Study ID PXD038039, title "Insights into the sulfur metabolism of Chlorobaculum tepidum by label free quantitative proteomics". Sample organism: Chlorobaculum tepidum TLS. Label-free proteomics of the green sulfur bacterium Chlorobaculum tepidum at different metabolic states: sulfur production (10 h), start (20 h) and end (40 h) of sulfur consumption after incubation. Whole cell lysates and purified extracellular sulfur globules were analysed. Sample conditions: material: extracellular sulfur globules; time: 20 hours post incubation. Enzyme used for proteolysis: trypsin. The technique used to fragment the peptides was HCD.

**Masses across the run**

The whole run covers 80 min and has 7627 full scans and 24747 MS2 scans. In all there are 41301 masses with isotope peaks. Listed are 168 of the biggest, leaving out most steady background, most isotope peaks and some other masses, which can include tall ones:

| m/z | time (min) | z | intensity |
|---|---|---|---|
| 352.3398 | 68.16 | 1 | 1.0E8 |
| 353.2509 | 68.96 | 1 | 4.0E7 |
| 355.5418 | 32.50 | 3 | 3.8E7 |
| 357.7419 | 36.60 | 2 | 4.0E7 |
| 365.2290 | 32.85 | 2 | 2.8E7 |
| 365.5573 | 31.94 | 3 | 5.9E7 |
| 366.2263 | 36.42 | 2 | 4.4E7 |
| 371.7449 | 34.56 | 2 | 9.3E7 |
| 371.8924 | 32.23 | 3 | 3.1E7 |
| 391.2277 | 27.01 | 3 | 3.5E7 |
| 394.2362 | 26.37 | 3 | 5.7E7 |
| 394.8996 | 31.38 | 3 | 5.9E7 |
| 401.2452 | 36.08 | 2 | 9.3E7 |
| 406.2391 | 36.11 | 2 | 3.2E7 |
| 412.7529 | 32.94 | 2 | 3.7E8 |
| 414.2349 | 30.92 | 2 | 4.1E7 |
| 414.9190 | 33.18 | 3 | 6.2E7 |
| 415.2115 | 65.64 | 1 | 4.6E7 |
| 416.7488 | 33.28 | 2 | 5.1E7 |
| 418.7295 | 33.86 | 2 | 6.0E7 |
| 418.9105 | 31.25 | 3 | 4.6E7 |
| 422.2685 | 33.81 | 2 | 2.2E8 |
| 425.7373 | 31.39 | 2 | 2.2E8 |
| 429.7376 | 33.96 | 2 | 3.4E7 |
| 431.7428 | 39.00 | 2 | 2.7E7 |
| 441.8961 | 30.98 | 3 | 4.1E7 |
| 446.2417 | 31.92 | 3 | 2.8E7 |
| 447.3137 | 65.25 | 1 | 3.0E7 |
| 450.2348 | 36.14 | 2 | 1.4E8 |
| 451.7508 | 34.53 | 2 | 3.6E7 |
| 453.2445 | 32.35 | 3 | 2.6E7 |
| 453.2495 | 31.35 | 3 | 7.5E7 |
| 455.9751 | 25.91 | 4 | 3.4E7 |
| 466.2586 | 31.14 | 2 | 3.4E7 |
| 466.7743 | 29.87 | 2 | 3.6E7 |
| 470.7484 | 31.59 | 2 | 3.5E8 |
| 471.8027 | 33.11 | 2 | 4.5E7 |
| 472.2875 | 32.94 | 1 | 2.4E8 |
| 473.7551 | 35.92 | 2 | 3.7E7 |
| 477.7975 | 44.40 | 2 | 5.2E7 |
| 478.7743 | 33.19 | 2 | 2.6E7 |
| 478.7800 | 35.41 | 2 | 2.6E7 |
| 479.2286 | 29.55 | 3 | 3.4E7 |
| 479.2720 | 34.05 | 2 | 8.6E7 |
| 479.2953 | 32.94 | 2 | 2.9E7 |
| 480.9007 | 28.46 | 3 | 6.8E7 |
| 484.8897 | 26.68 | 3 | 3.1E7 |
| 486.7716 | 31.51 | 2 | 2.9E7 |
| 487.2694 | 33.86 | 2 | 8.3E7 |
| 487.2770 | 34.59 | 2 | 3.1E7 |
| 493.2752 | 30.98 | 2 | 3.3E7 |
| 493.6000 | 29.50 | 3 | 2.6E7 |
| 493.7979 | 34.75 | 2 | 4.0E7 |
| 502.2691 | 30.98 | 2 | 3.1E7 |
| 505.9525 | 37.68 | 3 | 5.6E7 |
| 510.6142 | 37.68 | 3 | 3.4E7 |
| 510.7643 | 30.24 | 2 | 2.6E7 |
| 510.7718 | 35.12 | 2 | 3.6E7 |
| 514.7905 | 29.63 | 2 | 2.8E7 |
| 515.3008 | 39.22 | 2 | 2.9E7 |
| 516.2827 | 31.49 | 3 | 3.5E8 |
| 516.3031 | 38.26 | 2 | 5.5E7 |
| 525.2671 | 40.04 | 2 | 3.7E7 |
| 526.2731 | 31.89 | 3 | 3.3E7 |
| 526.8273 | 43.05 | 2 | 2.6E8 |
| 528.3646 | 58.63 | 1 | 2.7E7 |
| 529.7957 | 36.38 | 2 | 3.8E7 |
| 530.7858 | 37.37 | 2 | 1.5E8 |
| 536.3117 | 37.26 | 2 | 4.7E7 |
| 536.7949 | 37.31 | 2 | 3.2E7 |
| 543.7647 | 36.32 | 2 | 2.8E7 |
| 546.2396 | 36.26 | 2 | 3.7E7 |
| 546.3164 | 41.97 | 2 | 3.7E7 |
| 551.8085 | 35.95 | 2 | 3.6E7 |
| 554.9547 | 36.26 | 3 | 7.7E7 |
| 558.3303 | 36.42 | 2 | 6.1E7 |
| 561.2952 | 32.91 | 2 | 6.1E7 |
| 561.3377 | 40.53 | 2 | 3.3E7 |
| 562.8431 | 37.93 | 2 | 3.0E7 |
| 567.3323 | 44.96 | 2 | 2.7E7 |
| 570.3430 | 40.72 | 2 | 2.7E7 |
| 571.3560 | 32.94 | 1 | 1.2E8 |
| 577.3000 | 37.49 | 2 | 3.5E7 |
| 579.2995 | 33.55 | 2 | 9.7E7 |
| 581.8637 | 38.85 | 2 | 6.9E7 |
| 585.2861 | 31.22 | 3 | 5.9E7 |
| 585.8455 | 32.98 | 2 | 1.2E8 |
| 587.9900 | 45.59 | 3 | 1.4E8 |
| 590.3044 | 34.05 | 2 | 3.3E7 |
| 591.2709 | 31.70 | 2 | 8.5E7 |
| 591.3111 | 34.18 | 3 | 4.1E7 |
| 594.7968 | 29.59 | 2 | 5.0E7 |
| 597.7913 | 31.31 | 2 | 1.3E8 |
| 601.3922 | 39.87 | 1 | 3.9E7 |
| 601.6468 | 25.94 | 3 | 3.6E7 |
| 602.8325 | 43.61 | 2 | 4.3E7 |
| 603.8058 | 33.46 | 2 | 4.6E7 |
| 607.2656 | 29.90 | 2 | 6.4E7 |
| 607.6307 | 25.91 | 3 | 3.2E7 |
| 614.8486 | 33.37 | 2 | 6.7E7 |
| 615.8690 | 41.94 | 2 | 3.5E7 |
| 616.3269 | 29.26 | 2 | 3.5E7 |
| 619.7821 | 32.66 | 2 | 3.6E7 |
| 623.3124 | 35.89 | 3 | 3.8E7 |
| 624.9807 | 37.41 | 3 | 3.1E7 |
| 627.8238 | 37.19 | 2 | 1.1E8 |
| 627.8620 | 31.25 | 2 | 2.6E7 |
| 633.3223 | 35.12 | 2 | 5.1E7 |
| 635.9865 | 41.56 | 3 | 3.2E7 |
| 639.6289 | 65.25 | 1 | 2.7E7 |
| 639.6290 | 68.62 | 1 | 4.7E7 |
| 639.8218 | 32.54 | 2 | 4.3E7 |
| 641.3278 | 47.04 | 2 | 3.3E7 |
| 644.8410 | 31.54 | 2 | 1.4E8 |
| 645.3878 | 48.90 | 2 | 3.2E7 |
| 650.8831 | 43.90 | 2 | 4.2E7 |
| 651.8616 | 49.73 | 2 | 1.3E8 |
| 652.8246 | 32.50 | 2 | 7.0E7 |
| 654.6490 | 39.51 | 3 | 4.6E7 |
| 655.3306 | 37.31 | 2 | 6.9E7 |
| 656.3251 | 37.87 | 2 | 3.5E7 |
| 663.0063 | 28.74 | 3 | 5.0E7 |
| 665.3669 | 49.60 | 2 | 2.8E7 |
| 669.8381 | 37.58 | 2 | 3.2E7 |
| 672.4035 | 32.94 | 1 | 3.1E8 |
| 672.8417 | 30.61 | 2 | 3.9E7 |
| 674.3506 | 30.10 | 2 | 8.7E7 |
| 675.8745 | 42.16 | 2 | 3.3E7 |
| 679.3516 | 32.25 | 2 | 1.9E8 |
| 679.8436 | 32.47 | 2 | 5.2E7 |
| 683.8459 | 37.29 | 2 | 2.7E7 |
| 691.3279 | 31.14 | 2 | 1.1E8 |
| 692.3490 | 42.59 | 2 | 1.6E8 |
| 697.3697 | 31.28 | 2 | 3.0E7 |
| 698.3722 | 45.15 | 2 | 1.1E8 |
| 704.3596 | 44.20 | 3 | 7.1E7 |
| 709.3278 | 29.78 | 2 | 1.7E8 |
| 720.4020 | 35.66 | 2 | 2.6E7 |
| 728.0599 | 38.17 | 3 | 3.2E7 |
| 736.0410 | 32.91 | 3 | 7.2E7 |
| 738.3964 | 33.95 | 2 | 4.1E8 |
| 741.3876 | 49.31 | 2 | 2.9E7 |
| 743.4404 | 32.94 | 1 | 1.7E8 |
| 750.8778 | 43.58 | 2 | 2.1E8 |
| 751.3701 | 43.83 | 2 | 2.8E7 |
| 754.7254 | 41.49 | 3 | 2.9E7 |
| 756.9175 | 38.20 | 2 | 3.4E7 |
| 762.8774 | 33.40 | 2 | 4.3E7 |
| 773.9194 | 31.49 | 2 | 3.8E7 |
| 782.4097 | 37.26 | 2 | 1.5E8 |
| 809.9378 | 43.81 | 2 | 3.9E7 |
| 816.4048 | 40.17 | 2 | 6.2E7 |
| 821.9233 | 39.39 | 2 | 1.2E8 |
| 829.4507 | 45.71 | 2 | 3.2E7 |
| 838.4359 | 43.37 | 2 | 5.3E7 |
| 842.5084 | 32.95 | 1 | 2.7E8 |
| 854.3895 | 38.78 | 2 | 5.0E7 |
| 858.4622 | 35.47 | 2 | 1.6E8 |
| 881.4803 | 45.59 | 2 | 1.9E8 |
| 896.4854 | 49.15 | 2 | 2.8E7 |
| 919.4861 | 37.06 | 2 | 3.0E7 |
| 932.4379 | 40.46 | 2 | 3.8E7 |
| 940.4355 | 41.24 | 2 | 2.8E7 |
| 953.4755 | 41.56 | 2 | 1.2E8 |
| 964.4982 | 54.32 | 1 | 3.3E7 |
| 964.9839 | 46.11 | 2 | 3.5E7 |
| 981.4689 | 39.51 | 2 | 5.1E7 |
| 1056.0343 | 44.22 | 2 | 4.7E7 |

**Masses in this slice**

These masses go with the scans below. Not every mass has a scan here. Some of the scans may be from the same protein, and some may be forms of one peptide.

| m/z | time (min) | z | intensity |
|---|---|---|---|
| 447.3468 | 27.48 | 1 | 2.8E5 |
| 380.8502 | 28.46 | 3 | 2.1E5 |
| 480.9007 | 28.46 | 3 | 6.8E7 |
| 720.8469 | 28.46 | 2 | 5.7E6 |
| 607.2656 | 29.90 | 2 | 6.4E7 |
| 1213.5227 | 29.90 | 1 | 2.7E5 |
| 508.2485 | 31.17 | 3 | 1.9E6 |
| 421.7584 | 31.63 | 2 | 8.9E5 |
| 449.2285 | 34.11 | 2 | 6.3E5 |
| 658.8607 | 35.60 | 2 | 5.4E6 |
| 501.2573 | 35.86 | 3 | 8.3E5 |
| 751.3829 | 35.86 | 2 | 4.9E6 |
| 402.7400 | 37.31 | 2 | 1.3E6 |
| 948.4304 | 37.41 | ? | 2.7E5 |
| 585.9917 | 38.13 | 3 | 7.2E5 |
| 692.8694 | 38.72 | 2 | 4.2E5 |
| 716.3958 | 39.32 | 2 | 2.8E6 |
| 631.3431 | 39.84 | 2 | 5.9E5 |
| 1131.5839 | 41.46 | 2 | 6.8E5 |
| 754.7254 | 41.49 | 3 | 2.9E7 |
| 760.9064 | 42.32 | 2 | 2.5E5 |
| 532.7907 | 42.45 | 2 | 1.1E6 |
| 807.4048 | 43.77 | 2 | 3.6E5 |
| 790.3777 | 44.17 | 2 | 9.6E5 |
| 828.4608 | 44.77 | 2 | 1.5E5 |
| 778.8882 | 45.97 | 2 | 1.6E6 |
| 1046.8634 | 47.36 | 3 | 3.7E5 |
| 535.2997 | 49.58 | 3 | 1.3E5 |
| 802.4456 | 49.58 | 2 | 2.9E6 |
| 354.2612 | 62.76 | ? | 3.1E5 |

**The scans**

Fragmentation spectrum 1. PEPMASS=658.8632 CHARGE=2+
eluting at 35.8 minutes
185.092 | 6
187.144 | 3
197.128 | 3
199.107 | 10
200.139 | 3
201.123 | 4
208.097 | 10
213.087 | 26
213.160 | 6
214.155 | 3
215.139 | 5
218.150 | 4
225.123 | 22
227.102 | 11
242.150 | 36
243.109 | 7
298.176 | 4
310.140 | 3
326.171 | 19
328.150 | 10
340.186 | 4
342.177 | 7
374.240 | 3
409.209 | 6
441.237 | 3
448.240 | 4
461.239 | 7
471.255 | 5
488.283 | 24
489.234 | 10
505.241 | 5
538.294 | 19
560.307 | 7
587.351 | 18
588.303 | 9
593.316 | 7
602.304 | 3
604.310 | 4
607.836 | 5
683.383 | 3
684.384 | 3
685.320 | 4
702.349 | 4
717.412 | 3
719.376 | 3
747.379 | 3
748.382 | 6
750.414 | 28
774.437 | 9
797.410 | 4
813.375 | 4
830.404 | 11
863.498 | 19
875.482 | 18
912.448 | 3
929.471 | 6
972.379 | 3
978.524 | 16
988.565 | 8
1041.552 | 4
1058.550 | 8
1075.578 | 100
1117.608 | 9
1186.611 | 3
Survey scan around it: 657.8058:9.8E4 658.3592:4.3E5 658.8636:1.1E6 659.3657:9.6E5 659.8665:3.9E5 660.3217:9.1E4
Fragment assignments:
y3	374.240
y4	488.283
y5	587.351
y6	750.414
y7	863.498
y8	978.524
y9	1075.578
y9^2	538.294
b2	242.150
y4-NH3	471.255
y9-NH3	1058.550
y10-NH3	1186.611
y10-H2O^2	593.316
b2-NH3	225.123
a2	214.155
internal-PD-CO	185.092
internal-PD	213.087
internal-NQ	243.109
internal-PDI	326.171
internal-VNQ	342.177
internal-PDIY	489.234
internal-YVNQ	505.241
internal-PDIYV	588.303
internal-PDIYVN	702.349
Best match: IQPDIYVNQVK [high]

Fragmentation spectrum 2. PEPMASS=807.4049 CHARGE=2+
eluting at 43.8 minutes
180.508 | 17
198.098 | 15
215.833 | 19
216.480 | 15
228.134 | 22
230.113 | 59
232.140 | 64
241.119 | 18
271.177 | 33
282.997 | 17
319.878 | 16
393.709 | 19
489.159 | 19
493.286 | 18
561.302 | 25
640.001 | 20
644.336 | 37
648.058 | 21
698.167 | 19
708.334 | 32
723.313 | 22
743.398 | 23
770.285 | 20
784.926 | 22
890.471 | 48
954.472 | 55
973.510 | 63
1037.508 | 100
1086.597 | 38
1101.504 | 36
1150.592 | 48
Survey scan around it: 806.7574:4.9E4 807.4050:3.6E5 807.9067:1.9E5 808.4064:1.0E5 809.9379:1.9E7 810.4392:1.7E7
Fragment assignments:
y2	232.140
y5	561.302
y6	708.334
y8	954.472
y9	1101.504
y6-CH4SO	644.336
y8-CH4SO	890.471
y9-CH4SO	1037.508
y10-CH4SO	1150.592
Best match: GITQIM[Oxidation]FVM[Oxidation]ITDGR [fairly high]

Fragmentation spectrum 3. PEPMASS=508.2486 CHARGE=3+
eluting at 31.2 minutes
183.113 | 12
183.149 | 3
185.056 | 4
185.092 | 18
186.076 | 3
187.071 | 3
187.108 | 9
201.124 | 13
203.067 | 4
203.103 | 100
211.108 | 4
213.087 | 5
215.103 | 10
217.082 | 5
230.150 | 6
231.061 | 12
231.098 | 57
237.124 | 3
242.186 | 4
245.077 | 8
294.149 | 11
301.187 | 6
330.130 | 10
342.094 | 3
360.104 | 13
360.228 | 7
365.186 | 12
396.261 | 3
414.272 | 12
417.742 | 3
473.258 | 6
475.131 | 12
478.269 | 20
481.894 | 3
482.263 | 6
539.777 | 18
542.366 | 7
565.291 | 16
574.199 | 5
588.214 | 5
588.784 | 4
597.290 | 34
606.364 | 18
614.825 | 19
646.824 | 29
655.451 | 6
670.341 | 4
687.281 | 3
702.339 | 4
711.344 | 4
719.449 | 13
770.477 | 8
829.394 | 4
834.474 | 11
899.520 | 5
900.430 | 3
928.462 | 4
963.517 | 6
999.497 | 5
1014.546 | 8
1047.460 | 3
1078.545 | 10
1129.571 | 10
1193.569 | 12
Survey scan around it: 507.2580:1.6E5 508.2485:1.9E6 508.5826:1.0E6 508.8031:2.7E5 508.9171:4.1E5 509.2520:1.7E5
Fragment assignments:
y2	294.149
y3	365.186
y4	478.269
y5	606.364
y6	719.449
y6^2	360.228
y7	834.474
y7^2	417.742
y8	963.517
y8^2	482.263
y9	1078.545
y9^2	539.777
y10	1193.569
y10^2	597.290
y11^2	646.824
y12^2	711.344
b2	231.098
y2-CH4SO	230.150
y3-CH4SO	301.187
y4-CH4SO	414.272
y5-CH4SO	542.366
y6-CH4SO	655.451
y7-CH4SO	770.477
y8-CH4SO	899.520
y8-H2O^2	473.258
y9-CH4SO	1014.546
y10-CH4SO	1129.571
y10-CH4SO^2	565.291
y11-CH4SO^2	614.825
y12-H2O^2	702.339
b2-H2O	213.087
a2	203.103
internal-VD-CO	187.108
internal-DD-CO	203.067
internal-VD	215.103
internal-DE-CO	217.082
internal-DD	231.061
internal-LK	242.186
internal-DE	245.077
internal-VDD	330.130
internal-DDE-H2O	342.094
internal-DDE	360.104
internal-DDED	475.131
Best match: TEVDDEDLKLAM[Oxidation]K [high]

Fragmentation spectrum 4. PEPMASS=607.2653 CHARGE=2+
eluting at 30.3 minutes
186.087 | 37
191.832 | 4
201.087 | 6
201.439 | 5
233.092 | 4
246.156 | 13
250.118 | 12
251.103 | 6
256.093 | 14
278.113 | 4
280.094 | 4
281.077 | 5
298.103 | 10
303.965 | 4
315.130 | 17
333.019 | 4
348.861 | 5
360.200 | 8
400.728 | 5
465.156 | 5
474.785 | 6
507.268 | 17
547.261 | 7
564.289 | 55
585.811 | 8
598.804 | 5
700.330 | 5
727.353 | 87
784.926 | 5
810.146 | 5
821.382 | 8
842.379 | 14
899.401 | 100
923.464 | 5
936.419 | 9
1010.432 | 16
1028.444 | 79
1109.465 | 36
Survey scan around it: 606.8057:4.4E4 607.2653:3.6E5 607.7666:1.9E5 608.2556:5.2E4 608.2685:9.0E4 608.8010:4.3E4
Fragment assignments:
y2	246.156
y3	360.200
y4	507.268
y5	564.289
y6	727.353
y7	842.379
y8	899.401
y9	1028.444
b2	186.087
b3	315.130
y5-NH3	547.261
y9-H2O	1010.432
b3-NH3	298.103
internal-AE	201.087
Best match: NAEGDYGFNAR [high]

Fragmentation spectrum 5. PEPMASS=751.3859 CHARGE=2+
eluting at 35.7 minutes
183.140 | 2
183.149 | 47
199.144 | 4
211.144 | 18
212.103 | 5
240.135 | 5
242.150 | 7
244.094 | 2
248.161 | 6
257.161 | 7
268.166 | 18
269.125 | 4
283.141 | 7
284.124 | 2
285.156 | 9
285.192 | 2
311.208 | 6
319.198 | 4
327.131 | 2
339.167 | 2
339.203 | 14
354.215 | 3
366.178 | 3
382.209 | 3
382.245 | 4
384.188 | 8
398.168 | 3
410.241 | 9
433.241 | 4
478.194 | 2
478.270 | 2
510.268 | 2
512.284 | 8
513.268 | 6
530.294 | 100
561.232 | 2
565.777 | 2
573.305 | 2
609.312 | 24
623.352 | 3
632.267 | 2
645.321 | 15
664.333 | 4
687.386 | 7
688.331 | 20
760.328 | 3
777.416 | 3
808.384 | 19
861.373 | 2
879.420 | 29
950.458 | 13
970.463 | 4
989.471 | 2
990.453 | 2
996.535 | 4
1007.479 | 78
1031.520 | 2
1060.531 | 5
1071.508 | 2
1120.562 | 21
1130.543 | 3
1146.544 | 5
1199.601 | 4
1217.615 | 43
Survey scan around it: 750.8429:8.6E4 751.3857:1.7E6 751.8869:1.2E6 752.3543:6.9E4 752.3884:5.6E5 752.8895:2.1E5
Fragment assignments:
y2	248.161
y3	319.198
y4	433.241
y5	530.294
y6	645.321
y7	808.384
y8	879.420
y9	950.458
y10	1007.479
y11	1120.562
y12	1217.615
y12^2	609.312
b3	285.156
b4	382.209
b7	623.352
y5-H2O	512.284
y5-NH3	513.268
y10-H2O	989.471
y10-NH3	990.453
y12-H2O	1199.601
b5-NH3	478.270
a3	257.161
a4	354.215
internal-IP-CO	183.149
internal-IP	211.144
internal-PN	212.103
internal-LGA	242.150
internal-PLG	268.166
internal-PNA	283.141
internal-DPN	327.131
internal-PLGA	339.203
internal-PNAT	384.188
internal-DPNA	398.168
internal-PLGAA	410.241
internal-PLGAAY	573.305
Best match: GNIPLGAAYDPNATK [high]

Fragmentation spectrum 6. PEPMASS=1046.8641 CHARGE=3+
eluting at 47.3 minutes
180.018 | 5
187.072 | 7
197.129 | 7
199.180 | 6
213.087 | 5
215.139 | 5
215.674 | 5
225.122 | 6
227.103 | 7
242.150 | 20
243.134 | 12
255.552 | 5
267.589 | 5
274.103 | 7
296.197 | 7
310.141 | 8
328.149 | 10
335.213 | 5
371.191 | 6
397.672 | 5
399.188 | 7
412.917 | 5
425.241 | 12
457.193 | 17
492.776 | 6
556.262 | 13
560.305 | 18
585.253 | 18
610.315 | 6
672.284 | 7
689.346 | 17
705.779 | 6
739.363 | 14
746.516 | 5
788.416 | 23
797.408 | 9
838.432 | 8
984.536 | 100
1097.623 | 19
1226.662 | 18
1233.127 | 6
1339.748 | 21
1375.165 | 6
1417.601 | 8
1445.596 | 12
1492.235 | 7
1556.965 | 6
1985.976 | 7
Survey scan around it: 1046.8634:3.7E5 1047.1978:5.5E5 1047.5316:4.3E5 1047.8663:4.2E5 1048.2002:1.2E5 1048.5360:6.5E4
Fragment assignments:
y5	560.305
y6	689.346
y7	788.416
y9	984.536
y9^2	492.776
y10	1097.623
y11	1226.662
y12	1339.748
b2	242.150
b7	797.408
b2-NH3	225.122
internal-GE	187.072
internal-PV	197.129
internal-PD	213.087
internal-EI-CO	215.139
internal-PE	227.103
internal-EI	243.134
internal-SGE	274.103
internal-PVV	296.197
internal-PET-H2O	310.141
internal-PET	328.149
internal-SPDV	399.188
internal-PVVE	425.241
internal-PETE	457.193
internal-PETEV	556.262
internal-PDVSGE	585.253
internal-PVVEGQ	610.315
Best match: IQPETEVAM[Oxidation]SPDVSGEIIELPVVEGQEVK [fairly high]

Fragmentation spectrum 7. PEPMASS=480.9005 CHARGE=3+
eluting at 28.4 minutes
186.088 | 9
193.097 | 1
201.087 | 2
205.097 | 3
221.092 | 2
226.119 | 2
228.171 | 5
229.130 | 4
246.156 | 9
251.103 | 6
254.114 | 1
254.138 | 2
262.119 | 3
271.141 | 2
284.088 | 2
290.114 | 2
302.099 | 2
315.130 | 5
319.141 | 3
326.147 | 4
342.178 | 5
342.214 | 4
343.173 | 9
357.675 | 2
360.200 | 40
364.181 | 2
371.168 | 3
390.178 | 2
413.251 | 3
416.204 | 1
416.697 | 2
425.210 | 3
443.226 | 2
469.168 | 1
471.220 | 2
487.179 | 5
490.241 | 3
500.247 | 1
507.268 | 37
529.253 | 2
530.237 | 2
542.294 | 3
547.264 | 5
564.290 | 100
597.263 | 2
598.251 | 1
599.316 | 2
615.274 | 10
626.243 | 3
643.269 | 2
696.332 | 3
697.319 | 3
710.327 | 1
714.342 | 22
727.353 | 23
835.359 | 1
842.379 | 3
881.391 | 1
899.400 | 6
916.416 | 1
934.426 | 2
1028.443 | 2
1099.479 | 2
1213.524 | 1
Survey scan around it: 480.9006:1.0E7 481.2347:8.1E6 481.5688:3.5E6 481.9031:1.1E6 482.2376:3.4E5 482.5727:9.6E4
Relative to scan 4, the neutral mass is about 227.16 Da heavier. Recurring here: that scan's y2, y3, y4, y5, y6, y7, y8 and y9. Shifted by that mass: scan 4's b2 to 413.251 (b4 here), b3 to 542.294 (b5 here).
Fragment assignments:
y2	246.156
y3	360.200
y4	507.268
y4^2	254.138
y5	564.290
y6	727.353
y6^2	364.181
y7	842.379
y8	899.400
y9	1028.443
y10	1099.479
y11	1213.524
b2	228.171
b3	342.214
b4	413.251
b5	542.294
b6	599.316
b7	714.342
b7^2	357.675
b9	934.426
y2-NH3	229.130
y3-NH3	343.173
y4-NH3	490.241
y5-NH3	547.264
y6-NH3	710.327
y8-H2O	881.391
b7-H2O	696.332
b7-NH3	697.319
b9-H2O	916.416
internal-NA	186.088
internal-YG-CO	193.097
internal-AE	201.087
internal-GF	205.097
internal-YG	221.092
internal-FN	262.119
internal-EGD-H2O	284.088
internal-EGD	302.099
internal-NAE	315.130
internal-GFN	319.141
internal-GFNA	390.178
internal-KNAE	443.226
Best match: VKNAEGDYGFNAR [high]

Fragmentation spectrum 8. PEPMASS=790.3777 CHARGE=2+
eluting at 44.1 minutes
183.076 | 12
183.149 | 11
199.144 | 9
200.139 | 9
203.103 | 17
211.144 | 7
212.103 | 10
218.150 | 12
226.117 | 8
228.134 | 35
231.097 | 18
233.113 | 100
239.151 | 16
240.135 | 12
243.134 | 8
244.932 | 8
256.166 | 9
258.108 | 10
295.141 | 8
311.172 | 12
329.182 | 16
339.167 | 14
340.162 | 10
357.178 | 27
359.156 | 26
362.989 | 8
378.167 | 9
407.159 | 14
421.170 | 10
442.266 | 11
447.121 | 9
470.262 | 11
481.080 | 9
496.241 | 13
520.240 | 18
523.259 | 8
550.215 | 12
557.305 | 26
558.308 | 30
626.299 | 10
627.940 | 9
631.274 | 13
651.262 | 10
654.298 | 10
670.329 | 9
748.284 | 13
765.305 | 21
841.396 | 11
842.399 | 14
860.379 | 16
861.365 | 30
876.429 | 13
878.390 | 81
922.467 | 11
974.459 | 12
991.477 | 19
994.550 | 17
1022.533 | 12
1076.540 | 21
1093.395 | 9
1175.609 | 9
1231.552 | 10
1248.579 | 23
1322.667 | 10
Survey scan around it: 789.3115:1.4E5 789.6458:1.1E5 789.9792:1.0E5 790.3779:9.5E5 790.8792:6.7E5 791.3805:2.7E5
Fragment assignments:
y2	233.113
b2	231.097
b3	359.156
b5	651.262
b6	765.305
b7	878.390
b8	991.477
b11	1248.579
b6-NH3	748.284
b7-H2O	860.379
b7-NH3	861.365
b11-NH3	1231.552
a2	203.103
internal-AGV	228.134
internal-GVV	256.166
internal-EAG	258.108
internal-ENL-H2O	339.167
internal-ENL	357.178
internal-YEN	407.159
internal-EQY	421.170
internal-ENLI	470.262
internal-YENL	520.240
internal-EQYE	550.215
Best match: TEQYENLIEAGVVD [high]

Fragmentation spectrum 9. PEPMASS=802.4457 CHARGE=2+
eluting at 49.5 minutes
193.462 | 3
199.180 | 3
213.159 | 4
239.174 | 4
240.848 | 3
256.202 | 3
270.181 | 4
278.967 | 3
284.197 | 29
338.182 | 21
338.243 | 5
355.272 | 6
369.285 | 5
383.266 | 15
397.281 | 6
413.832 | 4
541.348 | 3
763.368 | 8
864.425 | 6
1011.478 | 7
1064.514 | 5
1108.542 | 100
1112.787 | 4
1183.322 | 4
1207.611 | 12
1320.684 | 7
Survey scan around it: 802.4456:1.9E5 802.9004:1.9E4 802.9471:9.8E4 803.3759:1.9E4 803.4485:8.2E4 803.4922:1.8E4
Fragment assignments:
y2	338.182
y6	763.368
y7	864.425
y9	1108.542
y10	1207.611
y11	1320.684
b3	284.197
b4	397.281
a3	256.202
a4	369.285
internal-IV	213.159
internal-GIIV	383.266
Best match: IGIIVPFTPVNDYR [high]

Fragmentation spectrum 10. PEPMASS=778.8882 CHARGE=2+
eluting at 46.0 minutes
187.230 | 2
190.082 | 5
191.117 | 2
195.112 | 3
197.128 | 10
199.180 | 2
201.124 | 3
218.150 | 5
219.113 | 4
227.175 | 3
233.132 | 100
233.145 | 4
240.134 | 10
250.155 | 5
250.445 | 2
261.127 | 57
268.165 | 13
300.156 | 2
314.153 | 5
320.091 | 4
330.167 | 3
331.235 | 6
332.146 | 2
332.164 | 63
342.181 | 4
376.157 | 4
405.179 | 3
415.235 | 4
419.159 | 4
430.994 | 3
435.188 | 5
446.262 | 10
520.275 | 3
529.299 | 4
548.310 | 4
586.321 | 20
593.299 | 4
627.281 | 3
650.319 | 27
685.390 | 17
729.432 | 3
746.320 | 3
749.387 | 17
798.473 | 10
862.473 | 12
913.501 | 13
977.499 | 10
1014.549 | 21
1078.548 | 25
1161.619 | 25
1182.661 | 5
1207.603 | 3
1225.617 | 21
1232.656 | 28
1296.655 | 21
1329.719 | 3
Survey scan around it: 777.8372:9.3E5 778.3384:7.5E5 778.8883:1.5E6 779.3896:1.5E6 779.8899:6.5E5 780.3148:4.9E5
Fragment assignments:
y2	218.150
y3	331.235
y4	446.262
y5	593.299
y6	650.319
y7	749.387
y8	862.473
y9	977.499
y10	1078.548
y11	1225.617
y12	1296.655
b2	261.127
b3	332.164
y2-NH3	201.124
y5-CH4SO	529.299
y6-CH4SO	586.321
y7-CH4SO	685.390
y8-CH4SO	798.473
y9-CH4SO	913.501
y10-CH4SO	1014.549
y11-CH4SO	1161.619
y11-H2O	1207.603
y12-CH4SO	1232.656
b2-CH4SO	197.128
b3-CH4SO	268.165
b3-H2O	314.153
b4-CH4SO	415.235
a2	233.132
internal-AF-CO	191.117
internal-AF	219.113
internal-DLA	300.156
internal-GM[Oxidation]D	320.091
internal-TDI	330.167
internal-M[Oxidation]DL	376.157
internal-VGM[Oxidation]D	419.159
internal-AFTD	435.188
Best match: M[Oxidation]IAFTDIVGM[Oxidation]DLAK [high]

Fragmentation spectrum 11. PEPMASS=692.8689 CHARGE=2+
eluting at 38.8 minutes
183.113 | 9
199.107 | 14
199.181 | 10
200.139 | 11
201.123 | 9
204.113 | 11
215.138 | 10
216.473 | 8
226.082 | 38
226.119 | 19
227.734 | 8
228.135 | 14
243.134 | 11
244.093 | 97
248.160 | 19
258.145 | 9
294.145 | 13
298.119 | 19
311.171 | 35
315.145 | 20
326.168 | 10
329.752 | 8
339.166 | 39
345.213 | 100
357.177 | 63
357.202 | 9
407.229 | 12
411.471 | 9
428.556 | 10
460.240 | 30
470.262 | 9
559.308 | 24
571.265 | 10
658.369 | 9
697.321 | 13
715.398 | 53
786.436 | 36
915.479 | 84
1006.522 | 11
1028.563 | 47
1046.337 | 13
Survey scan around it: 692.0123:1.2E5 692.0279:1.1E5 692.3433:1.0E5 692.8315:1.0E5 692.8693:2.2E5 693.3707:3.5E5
Fragment assignments:
y2	248.160
y3	345.213
y4	460.240
y5	559.308
y7	715.398
y8	786.436
y9	915.479
y10	1028.563
b2	244.093
b3	357.177
b4	470.262
b2-H2O	226.082
b3-H2O	339.166
internal-PT	199.107
internal-NL-CO	200.139
internal-IE-CO	215.138
internal-NL	228.135
internal-IE	243.134
Best match: ENLIEAGVVDPTK [high]

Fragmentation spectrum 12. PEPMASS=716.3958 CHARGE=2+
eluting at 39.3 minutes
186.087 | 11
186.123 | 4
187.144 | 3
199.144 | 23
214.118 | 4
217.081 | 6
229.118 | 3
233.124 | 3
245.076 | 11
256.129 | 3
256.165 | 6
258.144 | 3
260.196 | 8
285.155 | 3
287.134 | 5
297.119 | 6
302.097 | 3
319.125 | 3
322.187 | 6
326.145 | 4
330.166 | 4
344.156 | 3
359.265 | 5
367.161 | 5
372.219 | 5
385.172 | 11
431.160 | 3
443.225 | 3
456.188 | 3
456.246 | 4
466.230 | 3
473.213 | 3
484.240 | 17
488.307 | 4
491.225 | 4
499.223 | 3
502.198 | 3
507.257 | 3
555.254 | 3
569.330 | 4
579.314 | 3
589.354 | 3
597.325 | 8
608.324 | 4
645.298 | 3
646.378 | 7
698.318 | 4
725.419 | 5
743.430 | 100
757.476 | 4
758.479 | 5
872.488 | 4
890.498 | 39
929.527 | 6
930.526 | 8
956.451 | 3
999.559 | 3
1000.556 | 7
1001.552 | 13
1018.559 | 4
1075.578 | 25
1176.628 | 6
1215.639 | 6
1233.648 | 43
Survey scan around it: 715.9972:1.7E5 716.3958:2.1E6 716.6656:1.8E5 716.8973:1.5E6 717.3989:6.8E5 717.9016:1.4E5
Fragment assignments:
y2	260.196
y3	359.265
y4	488.307
y5	589.354
y6	646.378
y7	743.430
y7^2	372.219
y8	890.498
y9	1018.559
y10	1075.578
y11	1176.628
y12	1233.648
b2	199.144
b3	256.165
y7-H2O	725.419
y8-H2O	872.488
y12-H2O	1215.639
y12-H2O^2	608.324
internal-GQ	186.087
internal-EV	229.118
internal-PGT	256.129
internal-VGT	258.144
internal-TGQ	287.134
internal-TEV	330.166
internal-GTGQ	344.156
internal-PGTE	385.172
internal-PGTEV	484.240
internal-PGTEVL	597.325
Best match: VVGTGQFPGTEVLK [high]

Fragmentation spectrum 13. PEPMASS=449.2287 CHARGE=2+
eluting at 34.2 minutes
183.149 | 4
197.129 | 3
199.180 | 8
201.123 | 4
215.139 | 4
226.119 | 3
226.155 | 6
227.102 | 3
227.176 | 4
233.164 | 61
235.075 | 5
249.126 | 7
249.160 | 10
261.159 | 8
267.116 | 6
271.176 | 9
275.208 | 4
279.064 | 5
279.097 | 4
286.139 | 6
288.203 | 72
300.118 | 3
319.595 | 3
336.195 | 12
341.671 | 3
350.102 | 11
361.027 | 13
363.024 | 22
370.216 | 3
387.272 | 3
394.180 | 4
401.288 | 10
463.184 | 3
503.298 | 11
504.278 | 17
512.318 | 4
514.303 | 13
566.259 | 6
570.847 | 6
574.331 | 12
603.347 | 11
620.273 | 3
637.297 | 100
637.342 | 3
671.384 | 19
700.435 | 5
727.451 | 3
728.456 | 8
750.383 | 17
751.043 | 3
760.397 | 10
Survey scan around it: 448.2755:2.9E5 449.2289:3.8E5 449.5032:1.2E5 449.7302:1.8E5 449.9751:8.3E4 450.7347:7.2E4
Fragment assignments:
y4	504.278
y5	603.347
b3	394.180
a2	267.116
Best match: M[Oxidation]FVSLER [medium] / M[Oxidation]FVSELR [very low]
The peaks leave doubt about the order of one residue pair.

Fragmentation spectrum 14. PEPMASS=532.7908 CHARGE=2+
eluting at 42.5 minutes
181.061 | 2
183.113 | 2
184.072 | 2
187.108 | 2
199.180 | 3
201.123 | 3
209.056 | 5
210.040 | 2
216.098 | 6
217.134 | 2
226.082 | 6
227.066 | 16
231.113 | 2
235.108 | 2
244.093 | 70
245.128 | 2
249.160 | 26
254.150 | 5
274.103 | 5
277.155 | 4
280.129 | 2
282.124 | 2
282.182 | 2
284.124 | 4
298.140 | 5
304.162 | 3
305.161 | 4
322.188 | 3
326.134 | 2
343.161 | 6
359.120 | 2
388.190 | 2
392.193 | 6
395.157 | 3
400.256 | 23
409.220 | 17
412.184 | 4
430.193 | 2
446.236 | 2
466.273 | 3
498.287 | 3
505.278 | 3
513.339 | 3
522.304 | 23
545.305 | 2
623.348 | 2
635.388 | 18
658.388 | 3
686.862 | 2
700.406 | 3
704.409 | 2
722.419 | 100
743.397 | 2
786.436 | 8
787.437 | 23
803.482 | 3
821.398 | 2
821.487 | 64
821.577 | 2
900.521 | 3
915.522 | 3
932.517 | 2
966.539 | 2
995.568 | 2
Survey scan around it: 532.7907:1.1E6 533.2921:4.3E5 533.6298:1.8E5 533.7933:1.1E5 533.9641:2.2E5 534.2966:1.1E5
Fragment assignments:
y2	322.188
y3	409.220
y4	522.304
y5	635.388
y6	722.419
y7	821.487
b2	244.093
b3	343.161
b4	430.193
b7	743.397
y2-NH3	305.161
y3-NH3	392.193
y4-NH3	505.278
y6-H2O	704.409
y7-H2O	803.482
y8-NH3	932.517
y8-H2O^2	466.273
b2-H2O	226.082
b2-NH3	227.066
b3-NH3	326.134
b4-H2O	412.184
a2	216.098
internal-SL-H2O	183.113
internal-VS	187.108
internal-SL	201.123
internal-SF	235.108
Best match: DQVSLISFR [high]

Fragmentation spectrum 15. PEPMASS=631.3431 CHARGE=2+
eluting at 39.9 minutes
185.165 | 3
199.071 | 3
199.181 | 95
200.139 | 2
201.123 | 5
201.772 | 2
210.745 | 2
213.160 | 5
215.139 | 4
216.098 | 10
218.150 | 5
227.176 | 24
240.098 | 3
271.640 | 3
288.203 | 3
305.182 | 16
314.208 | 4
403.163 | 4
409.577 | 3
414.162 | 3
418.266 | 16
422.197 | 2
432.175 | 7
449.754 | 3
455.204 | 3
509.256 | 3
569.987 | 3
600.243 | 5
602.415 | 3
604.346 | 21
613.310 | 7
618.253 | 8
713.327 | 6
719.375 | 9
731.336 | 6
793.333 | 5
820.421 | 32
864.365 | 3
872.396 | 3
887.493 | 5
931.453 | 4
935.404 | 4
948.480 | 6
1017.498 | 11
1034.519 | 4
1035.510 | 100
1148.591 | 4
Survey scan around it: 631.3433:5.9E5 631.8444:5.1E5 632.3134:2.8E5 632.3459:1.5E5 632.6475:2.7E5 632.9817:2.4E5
Fragment assignments:
y2	218.150
y3	305.182
y4	418.266
y5	604.346
y6	719.375
y7	820.421
y8	948.480
y9	1035.510
y10	1148.591
b2	227.176
b3	314.208
y2-H2O	200.139
y2-NH3	201.123
y8-NH3	931.453
y9-H2O	1017.498
y9-H2O^2	509.256
a2	199.181
internal-SQ	216.098
internal-TDW	403.163
internal-SQTD	432.175
Best match: LISQTDWLSAK [high]

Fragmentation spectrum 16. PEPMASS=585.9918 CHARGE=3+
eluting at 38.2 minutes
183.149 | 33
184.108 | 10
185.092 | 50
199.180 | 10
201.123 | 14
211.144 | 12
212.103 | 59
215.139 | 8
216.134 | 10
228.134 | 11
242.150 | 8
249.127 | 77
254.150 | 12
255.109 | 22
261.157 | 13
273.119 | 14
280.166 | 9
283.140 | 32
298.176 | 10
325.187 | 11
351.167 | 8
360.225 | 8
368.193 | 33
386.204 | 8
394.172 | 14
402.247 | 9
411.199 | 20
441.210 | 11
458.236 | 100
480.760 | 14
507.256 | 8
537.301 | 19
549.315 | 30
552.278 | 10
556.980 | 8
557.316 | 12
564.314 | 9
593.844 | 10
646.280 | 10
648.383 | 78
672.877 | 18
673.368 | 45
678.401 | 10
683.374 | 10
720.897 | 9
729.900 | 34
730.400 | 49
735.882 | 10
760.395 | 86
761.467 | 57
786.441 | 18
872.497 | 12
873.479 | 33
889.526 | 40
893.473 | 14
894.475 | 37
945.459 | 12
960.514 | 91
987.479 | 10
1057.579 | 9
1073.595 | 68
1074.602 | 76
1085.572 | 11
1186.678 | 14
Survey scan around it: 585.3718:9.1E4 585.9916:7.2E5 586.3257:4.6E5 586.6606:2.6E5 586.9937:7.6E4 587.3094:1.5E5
Fragment assignments:
y4	458.236
y6	673.368
y7	760.395
y8	873.479
y9	960.514
y9^2	480.760
y10	1073.595
y10^2	537.301
y11	1186.678
y11^2	593.844
y13^2	672.877
y14^2	729.900
y15^2	786.441
y16^3	556.980
b2	185.092
b3	298.176
b7	683.374
y4-NH3	441.210
y14-H2O^2	720.897
b3-H2O	280.166
b6-H2O	552.278
internal-PI-CO	183.149
internal-IS	201.123
internal-PI	211.144
internal-TI	215.139
internal-SK	216.134
internal-IN	228.134
internal-NGT-H2O	255.109
internal-NGT	273.119
internal-PIN	325.187
internal-INGT	386.204
y16^3 M+1	557.316
y14^2 M+1	730.400
y10 M+1	1074.602
Best match: SPINGTIISLSSKPGER [high]

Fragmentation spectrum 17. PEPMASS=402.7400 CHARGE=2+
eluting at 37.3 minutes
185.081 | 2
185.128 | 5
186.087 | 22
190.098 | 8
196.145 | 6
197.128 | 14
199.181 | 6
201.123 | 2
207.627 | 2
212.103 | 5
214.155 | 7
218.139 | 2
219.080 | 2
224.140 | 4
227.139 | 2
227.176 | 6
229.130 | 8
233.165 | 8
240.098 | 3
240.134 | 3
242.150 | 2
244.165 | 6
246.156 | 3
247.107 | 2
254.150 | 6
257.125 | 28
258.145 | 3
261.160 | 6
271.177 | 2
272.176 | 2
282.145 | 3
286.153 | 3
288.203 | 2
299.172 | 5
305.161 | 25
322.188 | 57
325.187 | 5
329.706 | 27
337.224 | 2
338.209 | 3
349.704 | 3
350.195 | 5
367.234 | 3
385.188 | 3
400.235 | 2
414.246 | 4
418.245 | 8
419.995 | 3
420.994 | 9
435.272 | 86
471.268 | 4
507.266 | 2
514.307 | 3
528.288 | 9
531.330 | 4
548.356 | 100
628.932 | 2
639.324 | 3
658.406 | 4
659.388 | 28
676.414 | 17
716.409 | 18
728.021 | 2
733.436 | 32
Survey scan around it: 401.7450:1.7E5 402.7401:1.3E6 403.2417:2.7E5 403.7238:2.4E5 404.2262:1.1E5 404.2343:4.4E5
Fragment assignments:
y2	322.188
y3	435.272
y4	548.356
y5	676.414
y6	733.436
b3	257.125
y2-NH3	305.161
y3-NH3	418.245
y4-NH3	531.330
y5-NH3	659.388
y6-NH3	716.409
b3-NH3	240.098
a3	229.130
internal-GQ	186.087
internal-LL-CO	199.181
internal-QL-CO	214.155
internal-LL	227.176
internal-LF-CO	233.165
internal-QL	242.150
internal-LF	261.160
internal-GQL	299.172
Best match: AGQLLFR [high]

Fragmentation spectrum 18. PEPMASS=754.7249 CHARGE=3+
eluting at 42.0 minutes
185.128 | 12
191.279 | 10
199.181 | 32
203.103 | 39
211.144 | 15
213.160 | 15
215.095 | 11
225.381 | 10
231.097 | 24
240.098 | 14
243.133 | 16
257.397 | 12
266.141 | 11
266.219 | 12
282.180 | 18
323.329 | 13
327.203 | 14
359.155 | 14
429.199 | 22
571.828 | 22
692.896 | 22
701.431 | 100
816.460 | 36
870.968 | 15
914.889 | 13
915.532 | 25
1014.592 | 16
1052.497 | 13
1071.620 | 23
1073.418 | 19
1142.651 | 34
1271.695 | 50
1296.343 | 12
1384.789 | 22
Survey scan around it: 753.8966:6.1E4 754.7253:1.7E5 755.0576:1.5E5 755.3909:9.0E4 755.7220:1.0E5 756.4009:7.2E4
Relative to scan 8, this peptide measures about 682.41 Da heavier. Recurring here: scan 8's b2 and b3. Moved by the same mass: that scan's y2 to 915.532 (y8 here).
Fragment assignments:
y6	701.431
y7	816.460
y8	915.532
y9	1014.592
y10	1071.620
y11	1142.651
y11^2	571.828
y12	1271.695
y13	1384.789
y13^2	692.896
y16^2	870.968
b2	231.097
b3	359.155
a2	203.103
internal-IE	243.133
internal-PTK	327.203
Best match: TEQYENLIEAGVVDPTKVTR [high]

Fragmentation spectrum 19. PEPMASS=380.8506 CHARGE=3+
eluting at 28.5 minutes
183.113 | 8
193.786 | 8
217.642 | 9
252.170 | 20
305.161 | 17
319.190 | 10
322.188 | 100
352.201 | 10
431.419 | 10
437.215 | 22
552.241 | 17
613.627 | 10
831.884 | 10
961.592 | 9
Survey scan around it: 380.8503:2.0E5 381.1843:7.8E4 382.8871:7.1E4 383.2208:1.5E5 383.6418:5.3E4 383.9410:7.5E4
Fragment assignments:
y2	322.188
y3	437.215
y4	552.241
y2-NH3	305.161
Best match: M[Oxidation]LKAEDDFR [fairly high]

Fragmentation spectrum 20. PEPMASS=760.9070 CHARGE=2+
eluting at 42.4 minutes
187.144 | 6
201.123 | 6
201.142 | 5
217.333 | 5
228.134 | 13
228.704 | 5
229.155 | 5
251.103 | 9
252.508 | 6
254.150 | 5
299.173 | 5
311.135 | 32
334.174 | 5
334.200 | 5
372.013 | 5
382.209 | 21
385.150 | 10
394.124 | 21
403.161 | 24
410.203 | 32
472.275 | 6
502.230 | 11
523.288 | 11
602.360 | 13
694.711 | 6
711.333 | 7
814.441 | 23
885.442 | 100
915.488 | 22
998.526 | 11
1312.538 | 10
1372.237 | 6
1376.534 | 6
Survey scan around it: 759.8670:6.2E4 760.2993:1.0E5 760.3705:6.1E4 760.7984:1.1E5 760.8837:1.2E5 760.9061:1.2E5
Fragment assignments:
y8	885.442
y9	998.526
b3	311.135
b4	410.203
b5	523.288
a4	382.209
internal-QV	228.134
internal-AQV	299.173
Best match: [Gln->pyro-Glu]-QAQVLLPPSQSVDR [fairly high]
Probably mixed in: DYDVLTPDGSVALR, charge 2, m/z 760.88; its peaks: b3 394.124, y6 602.360, y8 814.441, y9 915.488

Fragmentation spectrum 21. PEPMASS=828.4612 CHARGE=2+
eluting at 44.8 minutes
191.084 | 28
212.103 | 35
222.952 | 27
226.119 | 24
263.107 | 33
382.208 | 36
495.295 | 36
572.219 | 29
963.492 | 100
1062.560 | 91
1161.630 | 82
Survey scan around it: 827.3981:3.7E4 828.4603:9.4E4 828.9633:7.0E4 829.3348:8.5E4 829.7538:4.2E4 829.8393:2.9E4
Fragment assignments:
y8	963.492
y9	1062.560
y10	1161.630
b4	382.208
b5	495.295
internal-PN	212.103
Best match: VPNALVVPIQSVTM[Dioxidation]R [very low]

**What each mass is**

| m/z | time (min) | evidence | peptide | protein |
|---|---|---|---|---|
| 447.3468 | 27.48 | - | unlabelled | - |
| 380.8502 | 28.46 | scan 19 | M[Oxidation]LKAEDDFR | Membrane fusion efflux protein, putative (Q8KCR5) |
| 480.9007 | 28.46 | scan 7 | VKNAEGDYGFNAR | groEL |
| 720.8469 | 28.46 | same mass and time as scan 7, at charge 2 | VKNAEGDYGFNAR | groEL |
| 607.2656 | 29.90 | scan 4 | NAEGDYGFNAR | groEL |
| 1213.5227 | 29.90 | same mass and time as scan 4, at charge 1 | NAEGDYGFNAR | groEL |
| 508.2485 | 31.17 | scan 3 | TEVDDEDLKLAM[Oxidation]K | bchD |
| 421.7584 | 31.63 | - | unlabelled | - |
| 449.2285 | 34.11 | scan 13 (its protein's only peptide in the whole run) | M[Oxidation]FVSLER (uncertain) | hydG-1, if the peptide is right (rests on one peptide) |
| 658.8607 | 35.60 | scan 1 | IQPDIYVNQVK | Membrane fusion efflux protein, putative (Q8KCR5) |
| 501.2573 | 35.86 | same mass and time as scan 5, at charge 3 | GNIPLGAAYDPNATK | bchD |
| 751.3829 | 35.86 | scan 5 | GNIPLGAAYDPNATK | bchD |
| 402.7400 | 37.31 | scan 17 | AGQLLFR | Membrane fusion efflux protein, putative (Q8KCR5) |
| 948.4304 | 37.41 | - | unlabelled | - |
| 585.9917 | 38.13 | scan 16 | SPINGTIISLSSKPGER | Membrane fusion efflux protein, putative (Q8KCR5) |
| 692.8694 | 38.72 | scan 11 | ENLIEAGVVDPTK | groEL |
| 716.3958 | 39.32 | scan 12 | VVGTGQFPGTEVLK | Membrane fusion efflux protein, putative (Q8KCR5) |
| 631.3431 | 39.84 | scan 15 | LISQTDWLSAK | Membrane fusion efflux protein, putative (Q8KCR5) |
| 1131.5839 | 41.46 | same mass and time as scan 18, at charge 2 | TEQYENLIEAGVVDPTKVTR | groEL |
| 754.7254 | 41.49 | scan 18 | TEQYENLIEAGVVDPTKVTR | groEL |
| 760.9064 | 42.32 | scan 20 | [Gln->pyro-Glu]-QAQVLLPPSQSVDR | bchD |
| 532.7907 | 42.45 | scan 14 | DQVSLISFR | bchD |
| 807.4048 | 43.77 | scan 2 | GITQIM[Oxidation]FVM[Oxidation]ITDGR | bchD |
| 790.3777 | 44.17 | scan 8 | TEQYENLIEAGVVD | groEL |
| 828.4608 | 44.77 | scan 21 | VPNALVVPIQSVTM[Dioxidation]R (only a guess) | Membrane fusion efflux protein, putative (Q8KCR5), if the peptide is right |
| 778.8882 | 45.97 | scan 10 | M[Oxidation]IAFTDIVGM[Oxidation]DLAK | bchD |
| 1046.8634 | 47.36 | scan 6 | IQPETEVAM[Oxidation]SPDVSGEIIELPVVEGQEVK | Membrane fusion efflux protein, putative (Q8KCR5) |
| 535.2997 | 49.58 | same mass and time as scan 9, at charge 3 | IGIIVPFTPVNDYR | bchD |
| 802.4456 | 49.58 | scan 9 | IGIIVPFTPVNDYR | bchD |
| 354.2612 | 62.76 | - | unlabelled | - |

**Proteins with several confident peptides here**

- Scans 1, 6, 12, 15, 16, 17 and 19: 7 peptides of Membrane fusion efflux protein, putative (CT1348, Q8KCR5). These scans cover residues 60-106, 126-134, 144-154 and 192-222 of its 422 residues. Scan 21 may belong here too.
- Scans 2, 3, 5, 9, 10, 14 and 20: 7 peptides of Magnesium-chelatase 67 kDa subunit (bchD, Q93SW0). These scans cover residues 1-14, 159-172, 253-265, 467-475, 478-491 and 525-553 of its 620 residues.
- Scans 4, 7, 8, 11 and 18: 5 peptides of Chaperonin GroEL (groEL, Q8KF02). These scans cover residues 470-502 of its 545 residues.